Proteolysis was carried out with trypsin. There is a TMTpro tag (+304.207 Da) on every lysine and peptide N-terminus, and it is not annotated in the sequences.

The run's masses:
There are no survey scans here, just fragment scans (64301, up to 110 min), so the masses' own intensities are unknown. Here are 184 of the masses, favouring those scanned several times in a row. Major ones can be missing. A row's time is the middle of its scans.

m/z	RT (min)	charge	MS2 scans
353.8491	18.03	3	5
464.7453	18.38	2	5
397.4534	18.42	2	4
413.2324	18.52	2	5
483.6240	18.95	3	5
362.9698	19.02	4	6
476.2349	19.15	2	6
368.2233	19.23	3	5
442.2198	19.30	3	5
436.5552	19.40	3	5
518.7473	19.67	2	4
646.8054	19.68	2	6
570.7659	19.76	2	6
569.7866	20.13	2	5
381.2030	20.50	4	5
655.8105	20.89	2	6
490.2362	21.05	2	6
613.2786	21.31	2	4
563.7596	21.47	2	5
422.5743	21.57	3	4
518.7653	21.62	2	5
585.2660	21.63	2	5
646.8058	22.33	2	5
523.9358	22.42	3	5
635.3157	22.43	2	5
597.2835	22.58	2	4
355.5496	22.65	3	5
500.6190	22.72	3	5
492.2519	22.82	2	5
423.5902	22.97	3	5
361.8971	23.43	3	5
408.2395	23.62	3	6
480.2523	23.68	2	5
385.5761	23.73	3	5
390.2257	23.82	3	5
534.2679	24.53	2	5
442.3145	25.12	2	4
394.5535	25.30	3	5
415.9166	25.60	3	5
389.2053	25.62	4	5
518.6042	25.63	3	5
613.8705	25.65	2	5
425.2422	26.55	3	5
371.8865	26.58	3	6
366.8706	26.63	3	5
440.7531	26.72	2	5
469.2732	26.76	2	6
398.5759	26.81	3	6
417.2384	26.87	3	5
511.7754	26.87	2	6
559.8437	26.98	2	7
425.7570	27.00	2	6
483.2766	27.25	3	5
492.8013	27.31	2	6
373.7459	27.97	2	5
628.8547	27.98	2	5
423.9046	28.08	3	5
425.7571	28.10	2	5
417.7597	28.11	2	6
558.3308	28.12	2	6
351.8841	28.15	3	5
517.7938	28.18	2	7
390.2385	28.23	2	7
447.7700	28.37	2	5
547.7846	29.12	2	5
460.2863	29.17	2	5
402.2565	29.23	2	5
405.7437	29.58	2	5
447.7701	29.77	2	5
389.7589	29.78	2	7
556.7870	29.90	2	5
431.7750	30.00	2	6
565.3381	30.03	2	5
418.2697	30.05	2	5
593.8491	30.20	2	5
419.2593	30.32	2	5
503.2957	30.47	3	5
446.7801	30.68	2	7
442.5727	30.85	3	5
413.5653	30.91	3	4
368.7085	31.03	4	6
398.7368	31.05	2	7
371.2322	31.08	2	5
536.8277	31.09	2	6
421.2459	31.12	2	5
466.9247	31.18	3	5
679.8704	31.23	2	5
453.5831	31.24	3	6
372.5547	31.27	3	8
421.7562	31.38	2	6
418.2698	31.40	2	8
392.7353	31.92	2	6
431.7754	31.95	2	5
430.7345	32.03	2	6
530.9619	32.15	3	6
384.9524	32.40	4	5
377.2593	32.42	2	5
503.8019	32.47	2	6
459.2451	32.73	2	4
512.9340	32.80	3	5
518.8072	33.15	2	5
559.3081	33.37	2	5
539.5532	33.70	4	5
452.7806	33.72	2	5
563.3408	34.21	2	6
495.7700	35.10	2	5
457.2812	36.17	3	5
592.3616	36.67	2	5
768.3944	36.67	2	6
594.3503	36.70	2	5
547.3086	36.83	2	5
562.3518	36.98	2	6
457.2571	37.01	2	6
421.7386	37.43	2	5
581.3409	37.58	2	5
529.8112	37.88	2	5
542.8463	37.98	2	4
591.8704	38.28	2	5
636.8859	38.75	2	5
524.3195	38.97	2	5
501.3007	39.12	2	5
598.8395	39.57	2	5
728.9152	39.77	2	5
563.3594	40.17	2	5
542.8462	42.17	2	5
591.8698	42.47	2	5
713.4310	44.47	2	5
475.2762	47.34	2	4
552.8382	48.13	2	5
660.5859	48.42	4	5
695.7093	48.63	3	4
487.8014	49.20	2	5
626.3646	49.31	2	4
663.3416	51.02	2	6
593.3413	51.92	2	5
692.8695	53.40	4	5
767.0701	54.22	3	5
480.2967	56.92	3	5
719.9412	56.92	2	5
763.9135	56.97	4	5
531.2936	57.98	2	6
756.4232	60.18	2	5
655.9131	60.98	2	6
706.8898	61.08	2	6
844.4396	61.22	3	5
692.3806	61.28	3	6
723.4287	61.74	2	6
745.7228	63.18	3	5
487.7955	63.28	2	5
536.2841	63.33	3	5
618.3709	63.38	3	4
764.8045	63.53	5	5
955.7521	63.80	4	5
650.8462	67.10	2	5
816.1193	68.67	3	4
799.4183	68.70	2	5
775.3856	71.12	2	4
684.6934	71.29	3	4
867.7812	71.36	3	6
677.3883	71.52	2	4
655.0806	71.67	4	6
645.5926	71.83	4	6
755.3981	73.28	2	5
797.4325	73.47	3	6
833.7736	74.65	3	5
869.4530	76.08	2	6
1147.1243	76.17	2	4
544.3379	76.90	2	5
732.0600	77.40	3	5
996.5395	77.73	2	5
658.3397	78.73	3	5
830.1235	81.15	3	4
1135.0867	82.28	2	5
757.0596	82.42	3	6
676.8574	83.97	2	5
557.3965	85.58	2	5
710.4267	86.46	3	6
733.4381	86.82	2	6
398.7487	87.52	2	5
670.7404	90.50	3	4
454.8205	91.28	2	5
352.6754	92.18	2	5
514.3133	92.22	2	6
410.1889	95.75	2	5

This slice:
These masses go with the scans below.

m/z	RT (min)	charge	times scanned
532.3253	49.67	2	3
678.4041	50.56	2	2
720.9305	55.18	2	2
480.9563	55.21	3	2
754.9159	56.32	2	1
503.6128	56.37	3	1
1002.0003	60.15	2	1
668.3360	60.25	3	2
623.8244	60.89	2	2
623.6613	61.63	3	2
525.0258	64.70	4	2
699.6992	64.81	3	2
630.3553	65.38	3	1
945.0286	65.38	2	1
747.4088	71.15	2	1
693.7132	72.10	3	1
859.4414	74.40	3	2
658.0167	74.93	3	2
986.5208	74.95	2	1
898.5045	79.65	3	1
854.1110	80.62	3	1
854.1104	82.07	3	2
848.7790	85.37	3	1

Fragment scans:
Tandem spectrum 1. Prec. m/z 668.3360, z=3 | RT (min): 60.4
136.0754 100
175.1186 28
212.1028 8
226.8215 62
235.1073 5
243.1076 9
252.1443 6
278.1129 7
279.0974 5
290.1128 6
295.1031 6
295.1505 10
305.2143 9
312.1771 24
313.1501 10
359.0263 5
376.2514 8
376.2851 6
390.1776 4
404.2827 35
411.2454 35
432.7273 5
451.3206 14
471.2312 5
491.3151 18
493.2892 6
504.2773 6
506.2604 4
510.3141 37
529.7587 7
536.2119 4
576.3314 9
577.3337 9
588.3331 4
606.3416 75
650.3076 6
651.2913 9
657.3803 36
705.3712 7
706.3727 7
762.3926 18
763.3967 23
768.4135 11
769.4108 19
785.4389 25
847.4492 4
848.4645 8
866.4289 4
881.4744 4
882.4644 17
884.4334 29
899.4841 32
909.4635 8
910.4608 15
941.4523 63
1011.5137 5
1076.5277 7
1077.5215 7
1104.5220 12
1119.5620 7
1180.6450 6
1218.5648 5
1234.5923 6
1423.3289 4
Peak identities: y1 = 175.1186; y2 = 312.1771; y3 = 411.2454; y4 = 510.3141; y5 = 657.3803; y6 = 785.4389; y7 = 899.4841; y9 = 1119.5620; y10 = 1234.5923; b1 = 404.2827; b2 = 491.3151; b3 = 606.3416; b4 = 769.4108; b5 = 884.4334; b6 = 941.4523; b7 = 1104.5220; b8 = 1218.5648; y2-NH3 = 295.1505; y4-NH3 = 493.2892; y6-NH3 = 768.4135; y7-NH3 = 882.4644; b3-H2O = 588.3331; b5-H2O = 866.4289; a1 = 376.2851; a7 = 1076.5277; int(NQ) = 243.1076; int(YN) = 278.1129; int(DY) = 279.0974; int(NQF) = 390.1776; immonium Y = 136.0754; cleaved tag = 305.2143; a7 13C = 1077.5215
Likeliest peptide: VSDYDGYNQFVVHR
Reliability: 99%
Other contenders: -

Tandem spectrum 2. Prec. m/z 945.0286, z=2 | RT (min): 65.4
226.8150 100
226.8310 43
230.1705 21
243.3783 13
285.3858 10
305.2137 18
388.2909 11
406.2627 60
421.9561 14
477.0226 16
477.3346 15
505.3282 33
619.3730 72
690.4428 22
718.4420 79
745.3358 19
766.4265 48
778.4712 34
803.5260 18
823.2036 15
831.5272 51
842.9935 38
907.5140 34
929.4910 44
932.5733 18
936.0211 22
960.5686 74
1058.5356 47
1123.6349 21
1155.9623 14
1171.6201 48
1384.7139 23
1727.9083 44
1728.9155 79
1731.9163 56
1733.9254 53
Peak identities: y4 = 766.4265; y5 = 929.4910; y6 = 1058.5356; y7 = 1171.6201; b1 = 406.2627; b2 = 505.3282; b3 = 619.3730; b4 = 718.4420; b5 = 831.5272; b6 = 960.5686; b7 = 1123.6349; b8++ = 778.4712; b9++ = 842.9935; b10++ = 907.5140; a2 = 477.3346; a4 = 690.4428; a5 = 803.5260; a6 = 932.5733; p-H2O++ = 936.0211; cleaved tag = 305.2137
Likeliest peptide: TVNVIEYKEEG
Reliability: 99%
Other contenders: -

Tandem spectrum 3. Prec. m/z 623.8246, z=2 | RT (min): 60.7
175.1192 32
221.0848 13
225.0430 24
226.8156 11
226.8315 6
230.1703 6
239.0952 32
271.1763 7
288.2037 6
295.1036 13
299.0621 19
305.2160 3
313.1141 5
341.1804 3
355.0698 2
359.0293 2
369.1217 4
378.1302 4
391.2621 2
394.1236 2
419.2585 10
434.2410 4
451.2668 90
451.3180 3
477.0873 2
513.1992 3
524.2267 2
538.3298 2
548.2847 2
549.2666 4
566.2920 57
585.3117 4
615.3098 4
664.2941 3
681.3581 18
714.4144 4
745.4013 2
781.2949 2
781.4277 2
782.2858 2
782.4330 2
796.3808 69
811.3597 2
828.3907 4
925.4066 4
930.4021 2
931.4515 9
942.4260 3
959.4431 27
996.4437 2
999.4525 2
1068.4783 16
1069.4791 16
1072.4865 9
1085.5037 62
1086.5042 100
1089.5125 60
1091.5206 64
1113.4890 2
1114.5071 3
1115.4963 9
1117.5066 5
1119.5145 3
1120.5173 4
Peak identities: y1 = 175.1192; y2 = 288.2037; y3 = 451.2668; y4 = 566.2920; y6 = 828.3907; b1 = 419.2585; b3 = 681.3581; b4 = 796.3808; b5 = 959.4431; y2-NH3 = 271.1763; y3-NH3 = 434.2410; y4-H2O = 548.2847; y4-NH3 = 549.2666; y5-NH3 = 664.2941; y6-NH3 = 811.3597; b5-NH3 = 942.4260; a1 = 391.2621; a2 = 538.3298; a5 = 931.4515; p-NH3++ = 615.3098; int(FDD) = 378.1302; int(DDY) = 394.1236; cleaved tag = 305.2160
Likeliest peptide: NFDDYIR
Reliability: 95%
Other contenders: -

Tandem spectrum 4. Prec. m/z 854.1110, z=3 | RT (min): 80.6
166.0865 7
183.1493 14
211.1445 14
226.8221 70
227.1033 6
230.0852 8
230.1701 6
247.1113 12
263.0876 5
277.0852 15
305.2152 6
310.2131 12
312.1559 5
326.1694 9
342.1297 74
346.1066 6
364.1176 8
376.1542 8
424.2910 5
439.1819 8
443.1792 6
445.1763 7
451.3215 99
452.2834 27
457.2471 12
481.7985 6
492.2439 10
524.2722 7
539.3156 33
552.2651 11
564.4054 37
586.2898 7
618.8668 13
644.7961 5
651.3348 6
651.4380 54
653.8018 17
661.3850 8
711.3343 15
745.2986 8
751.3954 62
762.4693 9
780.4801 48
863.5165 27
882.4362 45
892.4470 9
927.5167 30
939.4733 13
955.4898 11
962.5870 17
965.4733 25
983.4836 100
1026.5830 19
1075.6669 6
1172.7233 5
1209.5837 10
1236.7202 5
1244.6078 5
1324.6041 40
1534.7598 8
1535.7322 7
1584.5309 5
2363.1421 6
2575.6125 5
Peak identities: y1 = 451.3215; y2 = 564.4054; y3 = 651.4380; y4 = 780.4801; y5 = 927.5167; y6 = 1026.5830; y8 = 1236.7202; y8++ = 618.8668; b1 = 452.2834; b2 = 539.3156; b4 = 751.3954; b5 = 882.4362; b6 = 983.4836; b8 = 1209.5837; b9 = 1324.6041; y4-H2O = 762.4693; y5-CH4SO = 863.5165; y6-CH4SO = 962.5870; y7-CH4SO = 1075.6669; y8-CH4SO = 1172.7233; b6-H2O = 965.4733; a1 = 424.2910; a6 = 955.4898; int(PI-CO) = 183.1493; int(PI) = 211.1445; int(PE) = 227.1033; int(VM[+15.9949]) = 247.1113; int(M[+15.9949]E) = 277.0852; int(PIV) = 310.2131; int(DPI) = 326.1694; int(PED) = 342.1297; int(M[+15.9949]ES-H2O) = 346.1066; int(M[+15.9949]ES) = 364.1176; int(VM[+15.9949]E) = 376.1542; int(PEDP) = 439.1819; int(TPED) = 443.1792; int(PDMT) = 445.1763; int(PIVM[+15.9949]) = 457.2471; int(PEDPI) = 552.2651; int(PIVM[+15.9949]E) = 586.2898; int(PEDPIV) = 651.3348; cleaved tag = 305.2152
Likeliest peptide: FSPDMTPEDPIVM[+15.9949]ESIK
Reliability: 99%
Other contenders: -

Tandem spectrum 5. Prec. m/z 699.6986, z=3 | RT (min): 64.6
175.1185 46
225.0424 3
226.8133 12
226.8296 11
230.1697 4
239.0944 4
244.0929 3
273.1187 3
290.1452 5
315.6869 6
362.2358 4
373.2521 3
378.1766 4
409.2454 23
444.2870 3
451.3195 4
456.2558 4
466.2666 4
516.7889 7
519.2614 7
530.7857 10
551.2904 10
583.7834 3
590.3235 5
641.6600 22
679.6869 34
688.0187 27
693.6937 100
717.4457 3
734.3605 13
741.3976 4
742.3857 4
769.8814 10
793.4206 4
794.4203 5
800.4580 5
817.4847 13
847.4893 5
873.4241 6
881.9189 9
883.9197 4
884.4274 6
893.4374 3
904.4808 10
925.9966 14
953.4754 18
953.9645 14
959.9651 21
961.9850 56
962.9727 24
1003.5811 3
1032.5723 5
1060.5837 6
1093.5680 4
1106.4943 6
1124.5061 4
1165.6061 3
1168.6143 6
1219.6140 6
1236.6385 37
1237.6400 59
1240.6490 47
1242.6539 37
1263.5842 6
Peak identities: y1 = 175.1185; y2 = 290.1452; y5++ = 315.6869; y8++ = 519.2614; y9++ = 583.7834; b4 = 817.4847; b4++ = 409.2454; b5++ = 466.2666; b6++ = 530.7857; b9++ = 734.3605; b10++ = 769.8814; b12++ = 904.4808; b13++ = 961.9850; y2-NH3 = 273.1187; y6-H2O = 741.3976; y6-NH3 = 742.3857; y7-NH3 = 873.4241; y10-NH3 = 1263.5842; b4-NH3 = 800.4580; b13-NH3++ = 953.4754; p-H2O+++ = 693.6937; int(QD) = 244.0929; int(ALRD) = 456.2558
Likeliest peptide: RLQDNEFMEALRDR
Reliability: 99%
Other contenders: -

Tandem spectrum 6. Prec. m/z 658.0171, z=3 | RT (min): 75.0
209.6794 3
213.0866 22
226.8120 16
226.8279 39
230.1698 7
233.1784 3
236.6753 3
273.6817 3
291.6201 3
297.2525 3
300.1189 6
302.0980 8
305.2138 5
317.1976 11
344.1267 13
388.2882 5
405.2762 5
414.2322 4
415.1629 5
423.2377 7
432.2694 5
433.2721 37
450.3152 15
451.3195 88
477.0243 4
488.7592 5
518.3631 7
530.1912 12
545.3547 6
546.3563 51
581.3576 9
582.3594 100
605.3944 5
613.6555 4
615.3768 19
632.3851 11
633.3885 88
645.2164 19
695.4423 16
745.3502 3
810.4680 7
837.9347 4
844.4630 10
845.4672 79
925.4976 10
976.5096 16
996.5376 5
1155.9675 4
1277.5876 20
Peak identities: y1 = 451.3195; y2 = 582.3594; y3 = 695.4423; y4 = 810.4680; y5 = 925.4976; y6 = 996.5376; b1 = 433.2721; b2 = 546.3563; b3 = 633.3885; b5 = 845.4672; b6 = 976.5096; b9 = 1277.5876; b3-H2O = 615.3768; a1 = 405.2762; a2 = 518.3631; a3 = 605.3944; int(PD) = 213.0866; int(SPD) = 300.1189; int(ADD) = 302.0980; int(PDM) = 344.1267; int(PDMA) = 415.1629; int(PDMAD) = 530.1912; int(PDMADD) = 645.2164; cleaved tag = 305.2138
Likeliest peptide: QISPDMADDLMK
Reliability: 99%
Other contenders: -

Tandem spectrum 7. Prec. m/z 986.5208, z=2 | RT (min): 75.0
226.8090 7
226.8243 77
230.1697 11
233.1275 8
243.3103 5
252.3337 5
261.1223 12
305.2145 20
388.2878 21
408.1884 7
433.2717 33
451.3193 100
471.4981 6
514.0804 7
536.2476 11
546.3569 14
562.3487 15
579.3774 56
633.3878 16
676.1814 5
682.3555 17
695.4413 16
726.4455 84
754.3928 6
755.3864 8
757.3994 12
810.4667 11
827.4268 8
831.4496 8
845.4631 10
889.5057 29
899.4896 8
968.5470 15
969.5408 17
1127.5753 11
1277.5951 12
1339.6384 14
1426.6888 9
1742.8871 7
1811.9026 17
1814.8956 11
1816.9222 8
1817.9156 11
The same neutral mass as scan 6, in a different charge state and at about the same time. The peaks in common include scan 6's b1, b2, b3, b5, b9, y1, y3 and y4.
Peak identities: y1 = 451.3193; y3 = 695.4413; y4 = 810.4667; y7 = 1127.5753; y9 = 1339.6384; y10 = 1426.6888; b1 = 433.2717; b2 = 546.3569; b3 = 633.3878; b5 = 845.4631; b9 = 1277.5951; cleaved tag = 305.2145
Likeliest peptide: QISPDMADDLMK
Reliability: 99%
Other contenders: -

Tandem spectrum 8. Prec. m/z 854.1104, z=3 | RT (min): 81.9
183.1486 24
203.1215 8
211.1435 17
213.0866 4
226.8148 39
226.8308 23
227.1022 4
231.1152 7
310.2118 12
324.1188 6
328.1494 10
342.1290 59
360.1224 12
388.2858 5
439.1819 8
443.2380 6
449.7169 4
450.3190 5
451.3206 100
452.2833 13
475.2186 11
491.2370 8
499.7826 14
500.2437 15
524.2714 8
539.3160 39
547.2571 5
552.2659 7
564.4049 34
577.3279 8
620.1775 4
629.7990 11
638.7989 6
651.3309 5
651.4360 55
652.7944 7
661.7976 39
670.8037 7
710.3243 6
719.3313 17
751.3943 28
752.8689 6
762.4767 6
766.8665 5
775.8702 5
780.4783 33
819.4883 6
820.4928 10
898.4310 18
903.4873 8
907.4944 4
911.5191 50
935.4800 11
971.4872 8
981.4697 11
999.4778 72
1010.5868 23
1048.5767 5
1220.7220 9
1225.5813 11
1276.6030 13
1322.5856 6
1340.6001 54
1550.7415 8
Same precursor as scan 4. A modification may sit on another residue here, which would move the fragments between the two sites. The peaks in common include scan 4's b1, b2, b4, y1, y2, y3 and y4.
Peak identities: y1 = 451.3206; y2 = 564.4049; y3 = 651.4360; y4 = 780.4783; y5 = 911.5191; y6 = 1010.5868; y8 = 1220.7220; b1 = 452.2833; b2 = 539.3160; b4 = 751.3943; b5 = 898.4310; b6 = 999.4778; b8 = 1225.5813; b9 = 1340.6001; b11 = 1550.7415; b6-CH4SO = 935.4800; b6-H2O = 981.4697; b9-CH4SO = 1276.6030; b9-H2O = 1322.5856; a6 = 971.4872; int(PI-CO) = 183.1486; int(VM-CO) = 203.1215; int(PI) = 211.1435; int(PD) = 213.0866; int(PE) = 227.1022; int(VM) = 231.1152; int(PIV) = 310.2118; int(PED-H2O) = 324.1188; int(TPE) = 328.1494; int(PED) = 342.1290; int(PDM[+15.9949]) = 360.1224; int(PEDP) = 439.1819; int(PEDPI) = 552.2659; int(PEDPIV) = 651.3309
Likeliest peptide: FSPDM[+15.9949]TPEDPIVMESIK
Reliability: 99%
Other contenders: -

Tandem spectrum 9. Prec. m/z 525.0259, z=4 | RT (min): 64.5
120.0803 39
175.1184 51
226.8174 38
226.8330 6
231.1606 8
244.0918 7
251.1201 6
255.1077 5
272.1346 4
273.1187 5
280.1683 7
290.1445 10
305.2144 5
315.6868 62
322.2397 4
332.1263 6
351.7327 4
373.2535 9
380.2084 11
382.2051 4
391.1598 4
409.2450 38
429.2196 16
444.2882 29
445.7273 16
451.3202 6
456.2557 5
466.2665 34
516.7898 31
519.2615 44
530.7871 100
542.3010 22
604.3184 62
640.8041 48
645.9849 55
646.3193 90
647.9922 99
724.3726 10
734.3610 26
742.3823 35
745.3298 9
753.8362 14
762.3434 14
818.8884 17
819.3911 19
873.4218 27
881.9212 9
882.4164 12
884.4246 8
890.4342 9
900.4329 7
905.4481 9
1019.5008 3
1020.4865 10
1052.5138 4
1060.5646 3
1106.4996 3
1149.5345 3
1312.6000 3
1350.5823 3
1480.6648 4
The same neutral mass as scan 5, at another charge and at about the same time. The peaks in common include scan 5's b4++, b5++, b6++, b9++, y1, y2, y5++ and y8++.
Peak identities: y1 = 175.1184; y2 = 290.1445; y4++ = 280.1683; y5++ = 315.6868; y6++ = 380.2084; y7++ = 445.7273; y8++ = 519.2615; y10++ = 640.8041; y12++ = 762.3434; y13++ = 818.8884; b1++ = 231.1606; b3++ = 351.7327; b4++ = 409.2450; b5++ = 466.2665; b6 = 1060.5646; b6++ = 530.7871; b7++ = 604.3184; b9++ = 734.3610; y2-H2O = 272.1346; y2-NH3 = 273.1187; y3-NH3 = 429.2196; y4-NH3 = 542.3010; y6-NH3 = 742.3823; y7-NH3 = 873.4218; y8-H2O = 1019.5008; y8-NH3 = 1020.4865; y9-NH3 = 1149.5345; y12-NH3++ = 753.8362; int(QD) = 244.0918; int(MEA) = 332.1263; int(NEF) = 391.1598; int(ALRD) = 456.2557; immonium F = 120.0803; cleaved tag = 305.2144; y13++ 13C = 819.3911
Likeliest peptide: RLQDNEFMEALRDR
Reliability: 99%
Other contenders: -

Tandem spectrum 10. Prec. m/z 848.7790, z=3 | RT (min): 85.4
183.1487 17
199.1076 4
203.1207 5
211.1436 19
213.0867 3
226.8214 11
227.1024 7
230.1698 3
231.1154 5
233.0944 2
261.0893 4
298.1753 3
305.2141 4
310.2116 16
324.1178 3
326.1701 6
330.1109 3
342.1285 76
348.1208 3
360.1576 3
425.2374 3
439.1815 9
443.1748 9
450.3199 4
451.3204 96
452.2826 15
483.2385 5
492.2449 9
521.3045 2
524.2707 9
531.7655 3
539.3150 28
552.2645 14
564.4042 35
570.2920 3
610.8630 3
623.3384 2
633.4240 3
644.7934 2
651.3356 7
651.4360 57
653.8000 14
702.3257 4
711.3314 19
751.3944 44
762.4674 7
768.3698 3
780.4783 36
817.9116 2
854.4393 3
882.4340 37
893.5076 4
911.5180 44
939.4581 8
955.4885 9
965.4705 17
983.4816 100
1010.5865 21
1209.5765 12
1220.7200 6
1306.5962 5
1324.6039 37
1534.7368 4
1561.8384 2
Compared with scan 8, the neutral mass is about 15.99 Da lighter. Shared peaks include that scan's b4, y1, y2, y3, y4, y5, y6 and y8. Shifted by that mass: that scan's b5 to 882.4340, b6 to 983.4816, b8 to 1209.5765, b9 to 1324.6039, b11 to 1534.7368.
Peak identities: y1 = 451.3204; y2 = 564.4042; y3 = 651.4360; y4 = 780.4783; y5 = 911.5180; y6 = 1010.5865; y8 = 1220.7200; y8++ = 610.8630; y11 = 1561.8384; b1 = 452.2826; b2 = 539.3150; b4 = 751.3944; b5 = 882.4340; b6 = 983.4816; b8 = 1209.5765; b9 = 1324.6039; b11 = 1534.7368; y3-H2O = 633.4240; y4-H2O = 762.4674; y5-H2O = 893.5076; b2-H2O = 521.3045; b6-H2O = 965.4705; b9-H2O = 1306.5962; a5 = 854.4393; a6 = 955.4885; int(PI-CO) = 183.1487; int(TP) = 199.1076; int(VM-CO) = 203.1207; int(PI) = 211.1436; int(PD) = 213.0867; int(PE) = 227.1024; int(VM) = 231.1154; int(MT) = 233.0944; int(ME) = 261.0893; int(PIV) = 310.2116; int(PED-H2O) = 324.1178; int(DPI) = 326.1701; int(DMT-H2O) = 330.1109; int(PED) = 342.1285; int(DMT) = 348.1208; int(VME) = 360.1576; int(DPIV) = 425.2374; int(PEDP) = 439.1815; int(TPED) = 443.1748; int(PEDPI) = 552.2645; int(PIVME) = 570.2920; int(PEDPIV) = 651.3356; cleaved tag = 305.2141
Likeliest peptide: FSPDMTPEDPIVMESIK
Reliability: 99%
Other contenders: -

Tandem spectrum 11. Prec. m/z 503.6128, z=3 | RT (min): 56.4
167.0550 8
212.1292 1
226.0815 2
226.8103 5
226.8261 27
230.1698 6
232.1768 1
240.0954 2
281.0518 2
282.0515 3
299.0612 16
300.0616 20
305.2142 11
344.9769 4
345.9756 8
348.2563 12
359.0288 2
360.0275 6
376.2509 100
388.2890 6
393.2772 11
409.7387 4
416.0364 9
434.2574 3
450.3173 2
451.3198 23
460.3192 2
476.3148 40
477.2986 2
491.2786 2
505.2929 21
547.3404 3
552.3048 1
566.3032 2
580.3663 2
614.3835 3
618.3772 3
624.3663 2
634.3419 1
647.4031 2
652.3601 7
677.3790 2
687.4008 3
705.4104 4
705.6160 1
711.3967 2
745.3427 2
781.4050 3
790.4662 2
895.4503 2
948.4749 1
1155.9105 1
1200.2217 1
Peak identities: y1 = 451.3198; y2 = 614.3835; b1 = 376.2509; b2 = 505.2929; b3 = 652.3601; b4 = 781.4050; b5 = 895.4503; y3-NH3 = 711.3967; a1 = 348.2563; a2 = 477.2986; a3 = 624.3663; cleaved tag = 305.2142
Likeliest peptide: AEFENYK
Reliability: 98%
Other contenders: -

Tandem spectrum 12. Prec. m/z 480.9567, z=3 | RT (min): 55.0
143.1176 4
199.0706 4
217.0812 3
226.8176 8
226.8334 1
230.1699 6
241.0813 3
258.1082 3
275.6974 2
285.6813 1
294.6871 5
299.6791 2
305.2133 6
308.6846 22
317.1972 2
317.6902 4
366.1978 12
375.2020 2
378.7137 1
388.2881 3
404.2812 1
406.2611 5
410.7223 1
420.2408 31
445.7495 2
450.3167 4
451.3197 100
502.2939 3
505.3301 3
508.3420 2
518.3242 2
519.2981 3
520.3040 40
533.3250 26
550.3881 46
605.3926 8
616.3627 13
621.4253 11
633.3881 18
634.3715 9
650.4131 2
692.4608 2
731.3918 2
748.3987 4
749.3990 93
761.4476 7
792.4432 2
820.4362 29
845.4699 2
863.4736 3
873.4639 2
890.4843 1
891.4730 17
Peak identities: y1 = 451.3197; y2 = 550.3881; y2++ = 275.6974; y3 = 621.4253; y4 = 692.4608; b1 = 420.2408; b2 = 533.3250; b3 = 634.3715; b4 = 749.3990; b5 = 820.4362; b6 = 891.4730; b3-H2O = 616.3627; b4-H2O = 731.3918; b6-H2O = 873.4639; a2 = 505.3301; a5 = 792.4432; a6 = 863.4736; int(TD-H2O) = 199.0706; int(TD) = 217.0812; int(DAA) = 258.1082; cleaved tag = 305.2133
Likeliest peptide: DLTDAAVK
Reliability: 99%
Other contenders: -

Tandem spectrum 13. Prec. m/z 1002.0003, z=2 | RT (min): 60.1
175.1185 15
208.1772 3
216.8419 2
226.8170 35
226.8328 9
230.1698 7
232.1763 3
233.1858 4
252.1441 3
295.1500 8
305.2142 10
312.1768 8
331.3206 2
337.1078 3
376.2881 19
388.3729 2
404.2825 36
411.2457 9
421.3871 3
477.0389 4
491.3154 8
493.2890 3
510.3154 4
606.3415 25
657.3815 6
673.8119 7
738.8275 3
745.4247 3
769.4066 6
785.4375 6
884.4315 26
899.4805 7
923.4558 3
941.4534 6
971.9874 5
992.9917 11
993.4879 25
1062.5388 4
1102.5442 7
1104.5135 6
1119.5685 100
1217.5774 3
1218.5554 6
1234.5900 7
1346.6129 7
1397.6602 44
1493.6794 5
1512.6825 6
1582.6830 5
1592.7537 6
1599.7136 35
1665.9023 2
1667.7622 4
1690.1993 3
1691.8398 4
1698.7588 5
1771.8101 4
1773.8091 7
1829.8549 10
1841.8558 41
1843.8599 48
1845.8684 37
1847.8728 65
The same neutral mass as scan 1, at another charge and at about the same time. The peaks in common include scan 1's y2, y3, y4, y5, y6, y7, y9 and y10.
Peak identities: y1 = 175.1185; y2 = 312.1768; y3 = 411.2457; y4 = 510.3154; y5 = 657.3815; y6 = 785.4375; y7 = 899.4805; y8 = 1062.5388; y9 = 1119.5685; y10 = 1234.5900; y11 = 1397.6602; y12 = 1512.6825; y13 = 1599.7136; b1 = 404.2825; b2 = 491.3154; b3 = 606.3415; b4 = 769.4066; b5 = 884.4315; b6 = 941.4534; b7 = 1104.5135; b8 = 1218.5554; b9 = 1346.6129; b10 = 1493.6794; b11 = 1592.7537; y2-NH3 = 295.1500; y4-NH3 = 493.2890; y9-NH3 = 1102.5442; y10-NH3 = 1217.5774; y13-NH3 = 1582.6830; a1 = 376.2881; p-H2O++ = 992.9917; p-NH3++ = 993.4879; cleaved tag = 305.2142
Likeliest peptide: VSDYDGYNQFVVHR
Reliability: 99%
Other contenders: -

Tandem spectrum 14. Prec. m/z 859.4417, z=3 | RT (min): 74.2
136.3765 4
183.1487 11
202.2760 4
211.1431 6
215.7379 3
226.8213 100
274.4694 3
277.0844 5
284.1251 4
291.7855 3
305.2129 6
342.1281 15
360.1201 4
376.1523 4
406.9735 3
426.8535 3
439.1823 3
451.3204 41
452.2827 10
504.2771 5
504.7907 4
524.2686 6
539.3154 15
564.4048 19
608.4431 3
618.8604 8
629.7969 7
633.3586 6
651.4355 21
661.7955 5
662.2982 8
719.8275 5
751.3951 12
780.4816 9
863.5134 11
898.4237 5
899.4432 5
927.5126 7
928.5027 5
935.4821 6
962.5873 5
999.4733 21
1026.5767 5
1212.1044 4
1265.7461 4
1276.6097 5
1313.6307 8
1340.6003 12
Compared with scan 4, the neutral mass is about 15.99 Da heavier. Recurring here: that scan's b4, y1, y2, y3, y4, y5, y6 and y8++. Moved by the same mass: scan 4's b5 to 898.4237, b6 to 999.4733, b9 to 1340.6003.
Peak identities: y1 = 451.3204; y2 = 564.4048; y3 = 651.4355; y4 = 780.4816; y5 = 927.5126; y6 = 1026.5767; y8++ = 618.8604; b1 = 452.2827; b2 = 539.3154; b4 = 751.3951; b5 = 898.4237; b6 = 999.4733; b9 = 1340.6003; y5-CH4SO = 863.5134; y6-CH4SO = 962.5873; y6-H2O++ = 504.7907; b6-CH4SO = 935.4821; b9-CH4SO = 1276.6097; int(PI-CO) = 183.1487; int(PI) = 211.1431; int(M[+15.9949]E) = 277.0844; int(PED) = 342.1281; int(PDM[+15.9949]) = 360.1201; int(VM[+15.9949]E) = 376.1523; int(PEDP) = 439.1823; cleaved tag = 305.2129
Likeliest peptide: FSPDM[+15.9949]TPEDPIVM[+15.9949]ESIK
Reliability: 99%
Other contenders: -

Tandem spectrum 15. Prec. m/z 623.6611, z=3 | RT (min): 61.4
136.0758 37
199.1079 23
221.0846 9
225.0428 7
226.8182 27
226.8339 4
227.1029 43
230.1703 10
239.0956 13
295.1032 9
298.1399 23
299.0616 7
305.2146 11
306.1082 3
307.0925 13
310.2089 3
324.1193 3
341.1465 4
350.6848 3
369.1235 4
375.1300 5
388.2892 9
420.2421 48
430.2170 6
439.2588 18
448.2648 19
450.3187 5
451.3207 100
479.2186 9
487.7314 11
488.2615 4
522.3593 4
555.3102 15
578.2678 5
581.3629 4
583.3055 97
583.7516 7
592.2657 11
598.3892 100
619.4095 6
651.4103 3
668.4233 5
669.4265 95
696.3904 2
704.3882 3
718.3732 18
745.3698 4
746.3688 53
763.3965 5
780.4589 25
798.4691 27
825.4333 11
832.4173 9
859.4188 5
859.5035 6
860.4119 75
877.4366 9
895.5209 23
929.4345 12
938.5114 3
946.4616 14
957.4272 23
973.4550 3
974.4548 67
Peak identities: y1 = 451.3207; y2 = 598.3892; y3 = 669.4265; y4 = 798.4691; y5 = 895.5209; y5++ = 448.2648; b1 = 420.2421; b2 = 583.3055; b3 = 746.3688; b4 = 860.4119; b5 = 974.4548; y2-NH3 = 581.3629; y4-H2O = 780.4589; y5-H2O++ = 439.2588; b5-NH3 = 957.4272; a2 = 555.3102; a3 = 718.3732; a4 = 832.4173; a5 = 946.4616; int(PE-CO) = 199.1079; int(PE) = 227.1029; int(PEA) = 298.1399; int(NPE) = 341.1465; immonium Y = 136.0758; cleaved tag = 305.2146
Likeliest peptide: DYYNNPEAFK
Reliability: 99%
Other contenders: -

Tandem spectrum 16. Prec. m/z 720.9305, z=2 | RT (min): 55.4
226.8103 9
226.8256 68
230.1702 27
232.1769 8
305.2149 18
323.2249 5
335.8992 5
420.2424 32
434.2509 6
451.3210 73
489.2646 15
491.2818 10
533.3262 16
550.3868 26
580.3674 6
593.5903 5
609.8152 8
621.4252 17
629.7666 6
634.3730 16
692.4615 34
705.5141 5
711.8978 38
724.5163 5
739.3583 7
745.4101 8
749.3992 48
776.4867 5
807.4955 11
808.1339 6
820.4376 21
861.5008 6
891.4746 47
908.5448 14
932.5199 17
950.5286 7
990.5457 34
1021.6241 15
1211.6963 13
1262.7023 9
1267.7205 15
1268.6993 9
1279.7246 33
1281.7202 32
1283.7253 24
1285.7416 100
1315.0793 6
The same neutral mass as scan 12, at another charge and at about the same time. Shared peaks include that scan's b3, b4, b5, b6, y1, y2, y3 and y4.
Peak identities: y1 = 451.3210; y2 = 550.3868; y3 = 621.4252; y4 = 692.4615; y5 = 807.4955; y6 = 908.5448; y7 = 1021.6241; b1 = 420.2424; b2 = 533.3262; b3 = 634.3730; b4 = 749.3992; b5 = 820.4376; b6 = 891.4746; b7 = 990.5457; cleaved tag = 305.2149
Likeliest peptide: DLTDAAVK
Reliability: 99%
Other contenders: -

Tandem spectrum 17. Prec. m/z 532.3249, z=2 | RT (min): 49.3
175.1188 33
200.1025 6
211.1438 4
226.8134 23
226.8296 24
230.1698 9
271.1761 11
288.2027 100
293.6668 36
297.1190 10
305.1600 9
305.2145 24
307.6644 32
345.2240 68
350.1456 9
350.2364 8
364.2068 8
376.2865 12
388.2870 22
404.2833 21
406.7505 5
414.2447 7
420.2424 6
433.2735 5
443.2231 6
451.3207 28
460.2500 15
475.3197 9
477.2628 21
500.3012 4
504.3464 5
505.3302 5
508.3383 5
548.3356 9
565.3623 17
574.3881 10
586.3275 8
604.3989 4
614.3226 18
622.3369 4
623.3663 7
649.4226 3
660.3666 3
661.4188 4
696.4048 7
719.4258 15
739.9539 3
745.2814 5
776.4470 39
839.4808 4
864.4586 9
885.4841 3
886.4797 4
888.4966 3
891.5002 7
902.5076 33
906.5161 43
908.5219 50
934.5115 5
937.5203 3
Peak identities: y1 = 175.1188; y2 = 288.2027; y3 = 345.2240; y4 = 460.2500; y6 = 660.3666; b1 = 404.2833; b2 = 505.3302; b3 = 604.3989; b4 = 719.4258; b5 = 776.4470; y2-NH3 = 271.1761; y4-NH3 = 443.2231; a1 = 376.2865; cleaved tag = 305.2145
Likeliest peptide: VTVDGLR
Reliability: 95%
Other contenders: -

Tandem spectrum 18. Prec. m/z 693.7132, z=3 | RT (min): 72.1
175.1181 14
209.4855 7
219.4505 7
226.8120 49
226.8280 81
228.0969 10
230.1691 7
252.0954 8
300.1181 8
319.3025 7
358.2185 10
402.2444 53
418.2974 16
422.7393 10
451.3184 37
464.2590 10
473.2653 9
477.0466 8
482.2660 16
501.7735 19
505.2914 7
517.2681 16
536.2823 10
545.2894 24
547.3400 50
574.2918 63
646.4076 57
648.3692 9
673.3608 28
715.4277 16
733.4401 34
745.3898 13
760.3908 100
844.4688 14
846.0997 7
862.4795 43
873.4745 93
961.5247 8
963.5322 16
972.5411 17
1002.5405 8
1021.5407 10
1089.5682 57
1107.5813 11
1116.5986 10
Peak identities: y1 = 175.1181; y4 = 402.2444; y5 = 517.2681; y6 = 574.2918; y7 = 673.3608; y8 = 760.3908; y9 = 873.4745; y10 = 972.5411; y12 = 1116.5986; b1 = 418.2974; b2 = 547.3400; b3 = 646.4076; b4 = 733.4401; b5 = 862.4795; b6 = 963.5322; b8 = 1107.5813; b4-H2O = 715.4277; b5-H2O = 844.4688; b7-H2O = 1002.5405; b8-H2O = 1089.5682
Likeliest peptide: IEVSETGSVLSVGDGVAR
Reliability: 99%
Other contenders: -

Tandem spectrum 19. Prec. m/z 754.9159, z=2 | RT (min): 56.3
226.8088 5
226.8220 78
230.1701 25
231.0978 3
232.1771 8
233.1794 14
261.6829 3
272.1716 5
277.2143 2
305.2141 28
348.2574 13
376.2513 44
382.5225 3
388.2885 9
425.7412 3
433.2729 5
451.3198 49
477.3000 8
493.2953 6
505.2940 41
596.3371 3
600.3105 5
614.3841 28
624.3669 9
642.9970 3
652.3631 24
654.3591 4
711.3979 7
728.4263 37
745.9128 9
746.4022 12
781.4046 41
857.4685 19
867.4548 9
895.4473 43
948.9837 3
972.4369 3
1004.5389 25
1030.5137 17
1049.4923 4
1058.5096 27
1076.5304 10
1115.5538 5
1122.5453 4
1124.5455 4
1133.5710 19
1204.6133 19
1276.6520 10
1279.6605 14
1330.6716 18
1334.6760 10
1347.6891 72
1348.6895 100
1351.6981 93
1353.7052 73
Same neutral mass as scan 11, at another charge and at about the same time. Recurring here: that scan's b1, b2, b3, b4, b5, y1 and y2.
Peak identities: y1 = 451.3198; y2 = 614.3841; y3 = 728.4263; y4 = 857.4685; y5 = 1004.5389; y6 = 1133.5710; b1 = 376.2513; b2 = 505.2940; b3 = 652.3631; b4 = 781.4046; b5 = 895.4473; b6 = 1058.5096; y3-NH3 = 711.3979; a1 = 348.2574; a2 = 477.3000; a3 = 624.3669; a5 = 867.4548; a6 = 1030.5137; p-H2O++ = 745.9128; p-NH3++ = 746.4022; cleaved tag = 305.2141
Likeliest peptide: AEFENYK
Reliability: 99%
Other contenders: -

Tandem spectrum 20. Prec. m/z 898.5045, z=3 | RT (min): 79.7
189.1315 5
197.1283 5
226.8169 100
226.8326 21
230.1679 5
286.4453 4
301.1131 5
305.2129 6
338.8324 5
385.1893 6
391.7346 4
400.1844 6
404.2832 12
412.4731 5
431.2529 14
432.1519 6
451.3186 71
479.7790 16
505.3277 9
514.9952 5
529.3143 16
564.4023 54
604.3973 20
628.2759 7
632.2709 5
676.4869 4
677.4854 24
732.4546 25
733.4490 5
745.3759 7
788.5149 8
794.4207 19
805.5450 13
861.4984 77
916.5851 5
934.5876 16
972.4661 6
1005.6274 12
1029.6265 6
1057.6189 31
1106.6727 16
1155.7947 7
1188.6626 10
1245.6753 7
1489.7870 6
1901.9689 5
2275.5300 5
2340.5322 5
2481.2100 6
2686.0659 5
Peak identities: y1 = 451.3186; y2 = 564.4023; y3 = 677.4854; y4 = 805.5450; y5 = 934.5876; y6 = 1005.6274; y7 = 1106.6727; b1 = 404.2832; b2 = 505.3277; b3 = 604.3973; b4 = 732.4546; b5 = 861.4984; b7 = 1057.6189; b8 = 1188.6626; b9 = 1245.6753; y4-NH3 = 788.5149; y5-H2O = 916.5851; a7 = 1029.6265; int(PV) = 197.1283; int(GEN) = 301.1131; int(PVMG) = 385.1893; int(GENV) = 400.1844; int(MGEN) = 432.1519; int(PVMGEN) = 628.2759; cleaved tag = 305.2129
Likeliest peptide: VTVQEPVMGENVTAEQLIK
Reliability: 99%
Other contenders: -

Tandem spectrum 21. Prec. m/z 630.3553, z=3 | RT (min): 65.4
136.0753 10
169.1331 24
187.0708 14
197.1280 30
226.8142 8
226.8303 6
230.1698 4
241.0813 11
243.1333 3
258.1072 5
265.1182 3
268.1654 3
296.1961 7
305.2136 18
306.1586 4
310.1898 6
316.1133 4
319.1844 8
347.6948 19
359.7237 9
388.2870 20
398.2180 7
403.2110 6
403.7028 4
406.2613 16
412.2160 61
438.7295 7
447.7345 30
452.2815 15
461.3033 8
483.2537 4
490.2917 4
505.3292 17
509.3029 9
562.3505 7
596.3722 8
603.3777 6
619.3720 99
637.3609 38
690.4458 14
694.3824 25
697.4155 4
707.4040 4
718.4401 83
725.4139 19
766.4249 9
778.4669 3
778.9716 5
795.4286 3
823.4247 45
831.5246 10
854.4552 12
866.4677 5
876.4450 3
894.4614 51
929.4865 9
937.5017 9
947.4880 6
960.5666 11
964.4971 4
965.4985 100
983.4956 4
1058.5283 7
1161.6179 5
The same neutral mass as scan 2, at another charge and at about the same time. The peaks in common include that scan's b3, b4, b5, b6, b8++, y4, y5 and y6.
Peak identities: y4 = 766.4249; y5 = 929.4865; y6 = 1058.5283; b1 = 406.2613; b2 = 505.3292; b3 = 619.3720; b4 = 718.4401; b5 = 831.5246; b6 = 960.5666; b8++ = 778.4669; y2-H2O = 187.0708; y3-H2O = 316.1133; a4 = 690.4458; int(EYK-H2O) = 707.4040; int(EYK) = 725.4139; int(EYKE) = 854.4552; immonium Y = 136.0753; cleaved tag = 305.2136; b8++ 13C = 778.9716
Likeliest peptide: TVNVIEYKEEG
Reliability: 99%
Other contenders: -

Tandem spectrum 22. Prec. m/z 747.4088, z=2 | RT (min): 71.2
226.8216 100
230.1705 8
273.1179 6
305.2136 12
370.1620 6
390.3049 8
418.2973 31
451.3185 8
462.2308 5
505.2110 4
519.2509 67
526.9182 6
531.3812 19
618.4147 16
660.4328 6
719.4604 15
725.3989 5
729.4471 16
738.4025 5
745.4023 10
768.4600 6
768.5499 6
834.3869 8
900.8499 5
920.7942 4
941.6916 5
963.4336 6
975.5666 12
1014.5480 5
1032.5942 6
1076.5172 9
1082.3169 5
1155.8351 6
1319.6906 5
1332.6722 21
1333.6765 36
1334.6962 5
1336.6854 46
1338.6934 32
Peak identities: y4 = 462.2308; y5 = 519.2509; y8 = 834.3869; y9 = 963.4336; y10 = 1076.5172; b1 = 418.2973; b2 = 531.3812; b6 = 975.5666; b7 = 1032.5942; b10 = 1319.6906; y2-NH3 = 273.1179; b4-H2O = 729.4471; a1 = 390.3049; p-H2O++ = 738.4025; cleaved tag = 305.2136
Likeliest peptide: LLESIDGATDR
Reliability: 99%
Other contenders: -

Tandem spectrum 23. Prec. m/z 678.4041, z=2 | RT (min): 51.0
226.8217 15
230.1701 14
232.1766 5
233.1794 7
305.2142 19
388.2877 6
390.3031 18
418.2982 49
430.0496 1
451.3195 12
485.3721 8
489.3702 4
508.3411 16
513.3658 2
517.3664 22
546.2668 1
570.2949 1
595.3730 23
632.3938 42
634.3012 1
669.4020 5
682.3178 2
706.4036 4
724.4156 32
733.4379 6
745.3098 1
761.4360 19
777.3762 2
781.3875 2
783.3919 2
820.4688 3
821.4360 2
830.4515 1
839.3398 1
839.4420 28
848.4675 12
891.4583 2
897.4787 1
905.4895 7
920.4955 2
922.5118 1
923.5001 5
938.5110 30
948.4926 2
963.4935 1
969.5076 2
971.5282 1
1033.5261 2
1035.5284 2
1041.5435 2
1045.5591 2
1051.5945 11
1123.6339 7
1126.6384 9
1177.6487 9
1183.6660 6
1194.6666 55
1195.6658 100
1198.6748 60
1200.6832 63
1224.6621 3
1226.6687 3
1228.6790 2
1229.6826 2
Peak identities: y1 = 451.3195; y2 = 508.3411; y3 = 595.3730; y4 = 724.4156; y5 = 839.4420; y6 = 938.5110; b1 = 418.2982; b2 = 517.3664; b3 = 632.3938; b4 = 761.4360; b5 = 848.4675; b6 = 905.4895; y4-H2O = 706.4036; y5-H2O = 821.4360; y6-H2O = 920.4955; b5-H2O = 830.4515; a1 = 390.3031; a2 = 489.3702; a4 = 733.4379; a5 = 820.4688; p-H2O++ = 669.4020; cleaved tag = 305.2142
Likeliest peptide: LVDESGK
Reliability: 90%
Other contenders: -

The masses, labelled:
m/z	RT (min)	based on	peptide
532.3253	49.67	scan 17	VTVDGLR
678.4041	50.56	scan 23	LVDESGK
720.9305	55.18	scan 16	DLTDAAVK
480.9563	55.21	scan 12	DLTDAAVK
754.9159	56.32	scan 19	AEFENYK
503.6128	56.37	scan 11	AEFENYK
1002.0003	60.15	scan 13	VSDYDGYNQFVVHR
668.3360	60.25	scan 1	VSDYDGYNQFVVHR
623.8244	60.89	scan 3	NFDDYIR
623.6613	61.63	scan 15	DYYNNPEAFK
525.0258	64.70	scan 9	RLQDNEFMEALRDR
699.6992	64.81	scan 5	RLQDNEFMEALRDR
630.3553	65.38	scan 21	TVNVIEYKEEG
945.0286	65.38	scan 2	TVNVIEYKEEG
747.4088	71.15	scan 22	LLESIDGATDR
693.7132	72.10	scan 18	IEVSETGSVLSVGDGVAR
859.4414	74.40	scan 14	FSPDM[+15.9949]TPEDPIVM[+15.9949]ESIK
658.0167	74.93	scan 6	QISPDMADDLMK
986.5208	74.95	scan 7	QISPDMADDLMK
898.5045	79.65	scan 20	VTVQEPVMGENVTAEQLIK
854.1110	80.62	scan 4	FSPDMTPEDPIVM[+15.9949]ESIK
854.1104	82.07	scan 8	FSPDM[+15.9949]TPEDPIVMESIK
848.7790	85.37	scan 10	FSPDMTPEDPIVMESIK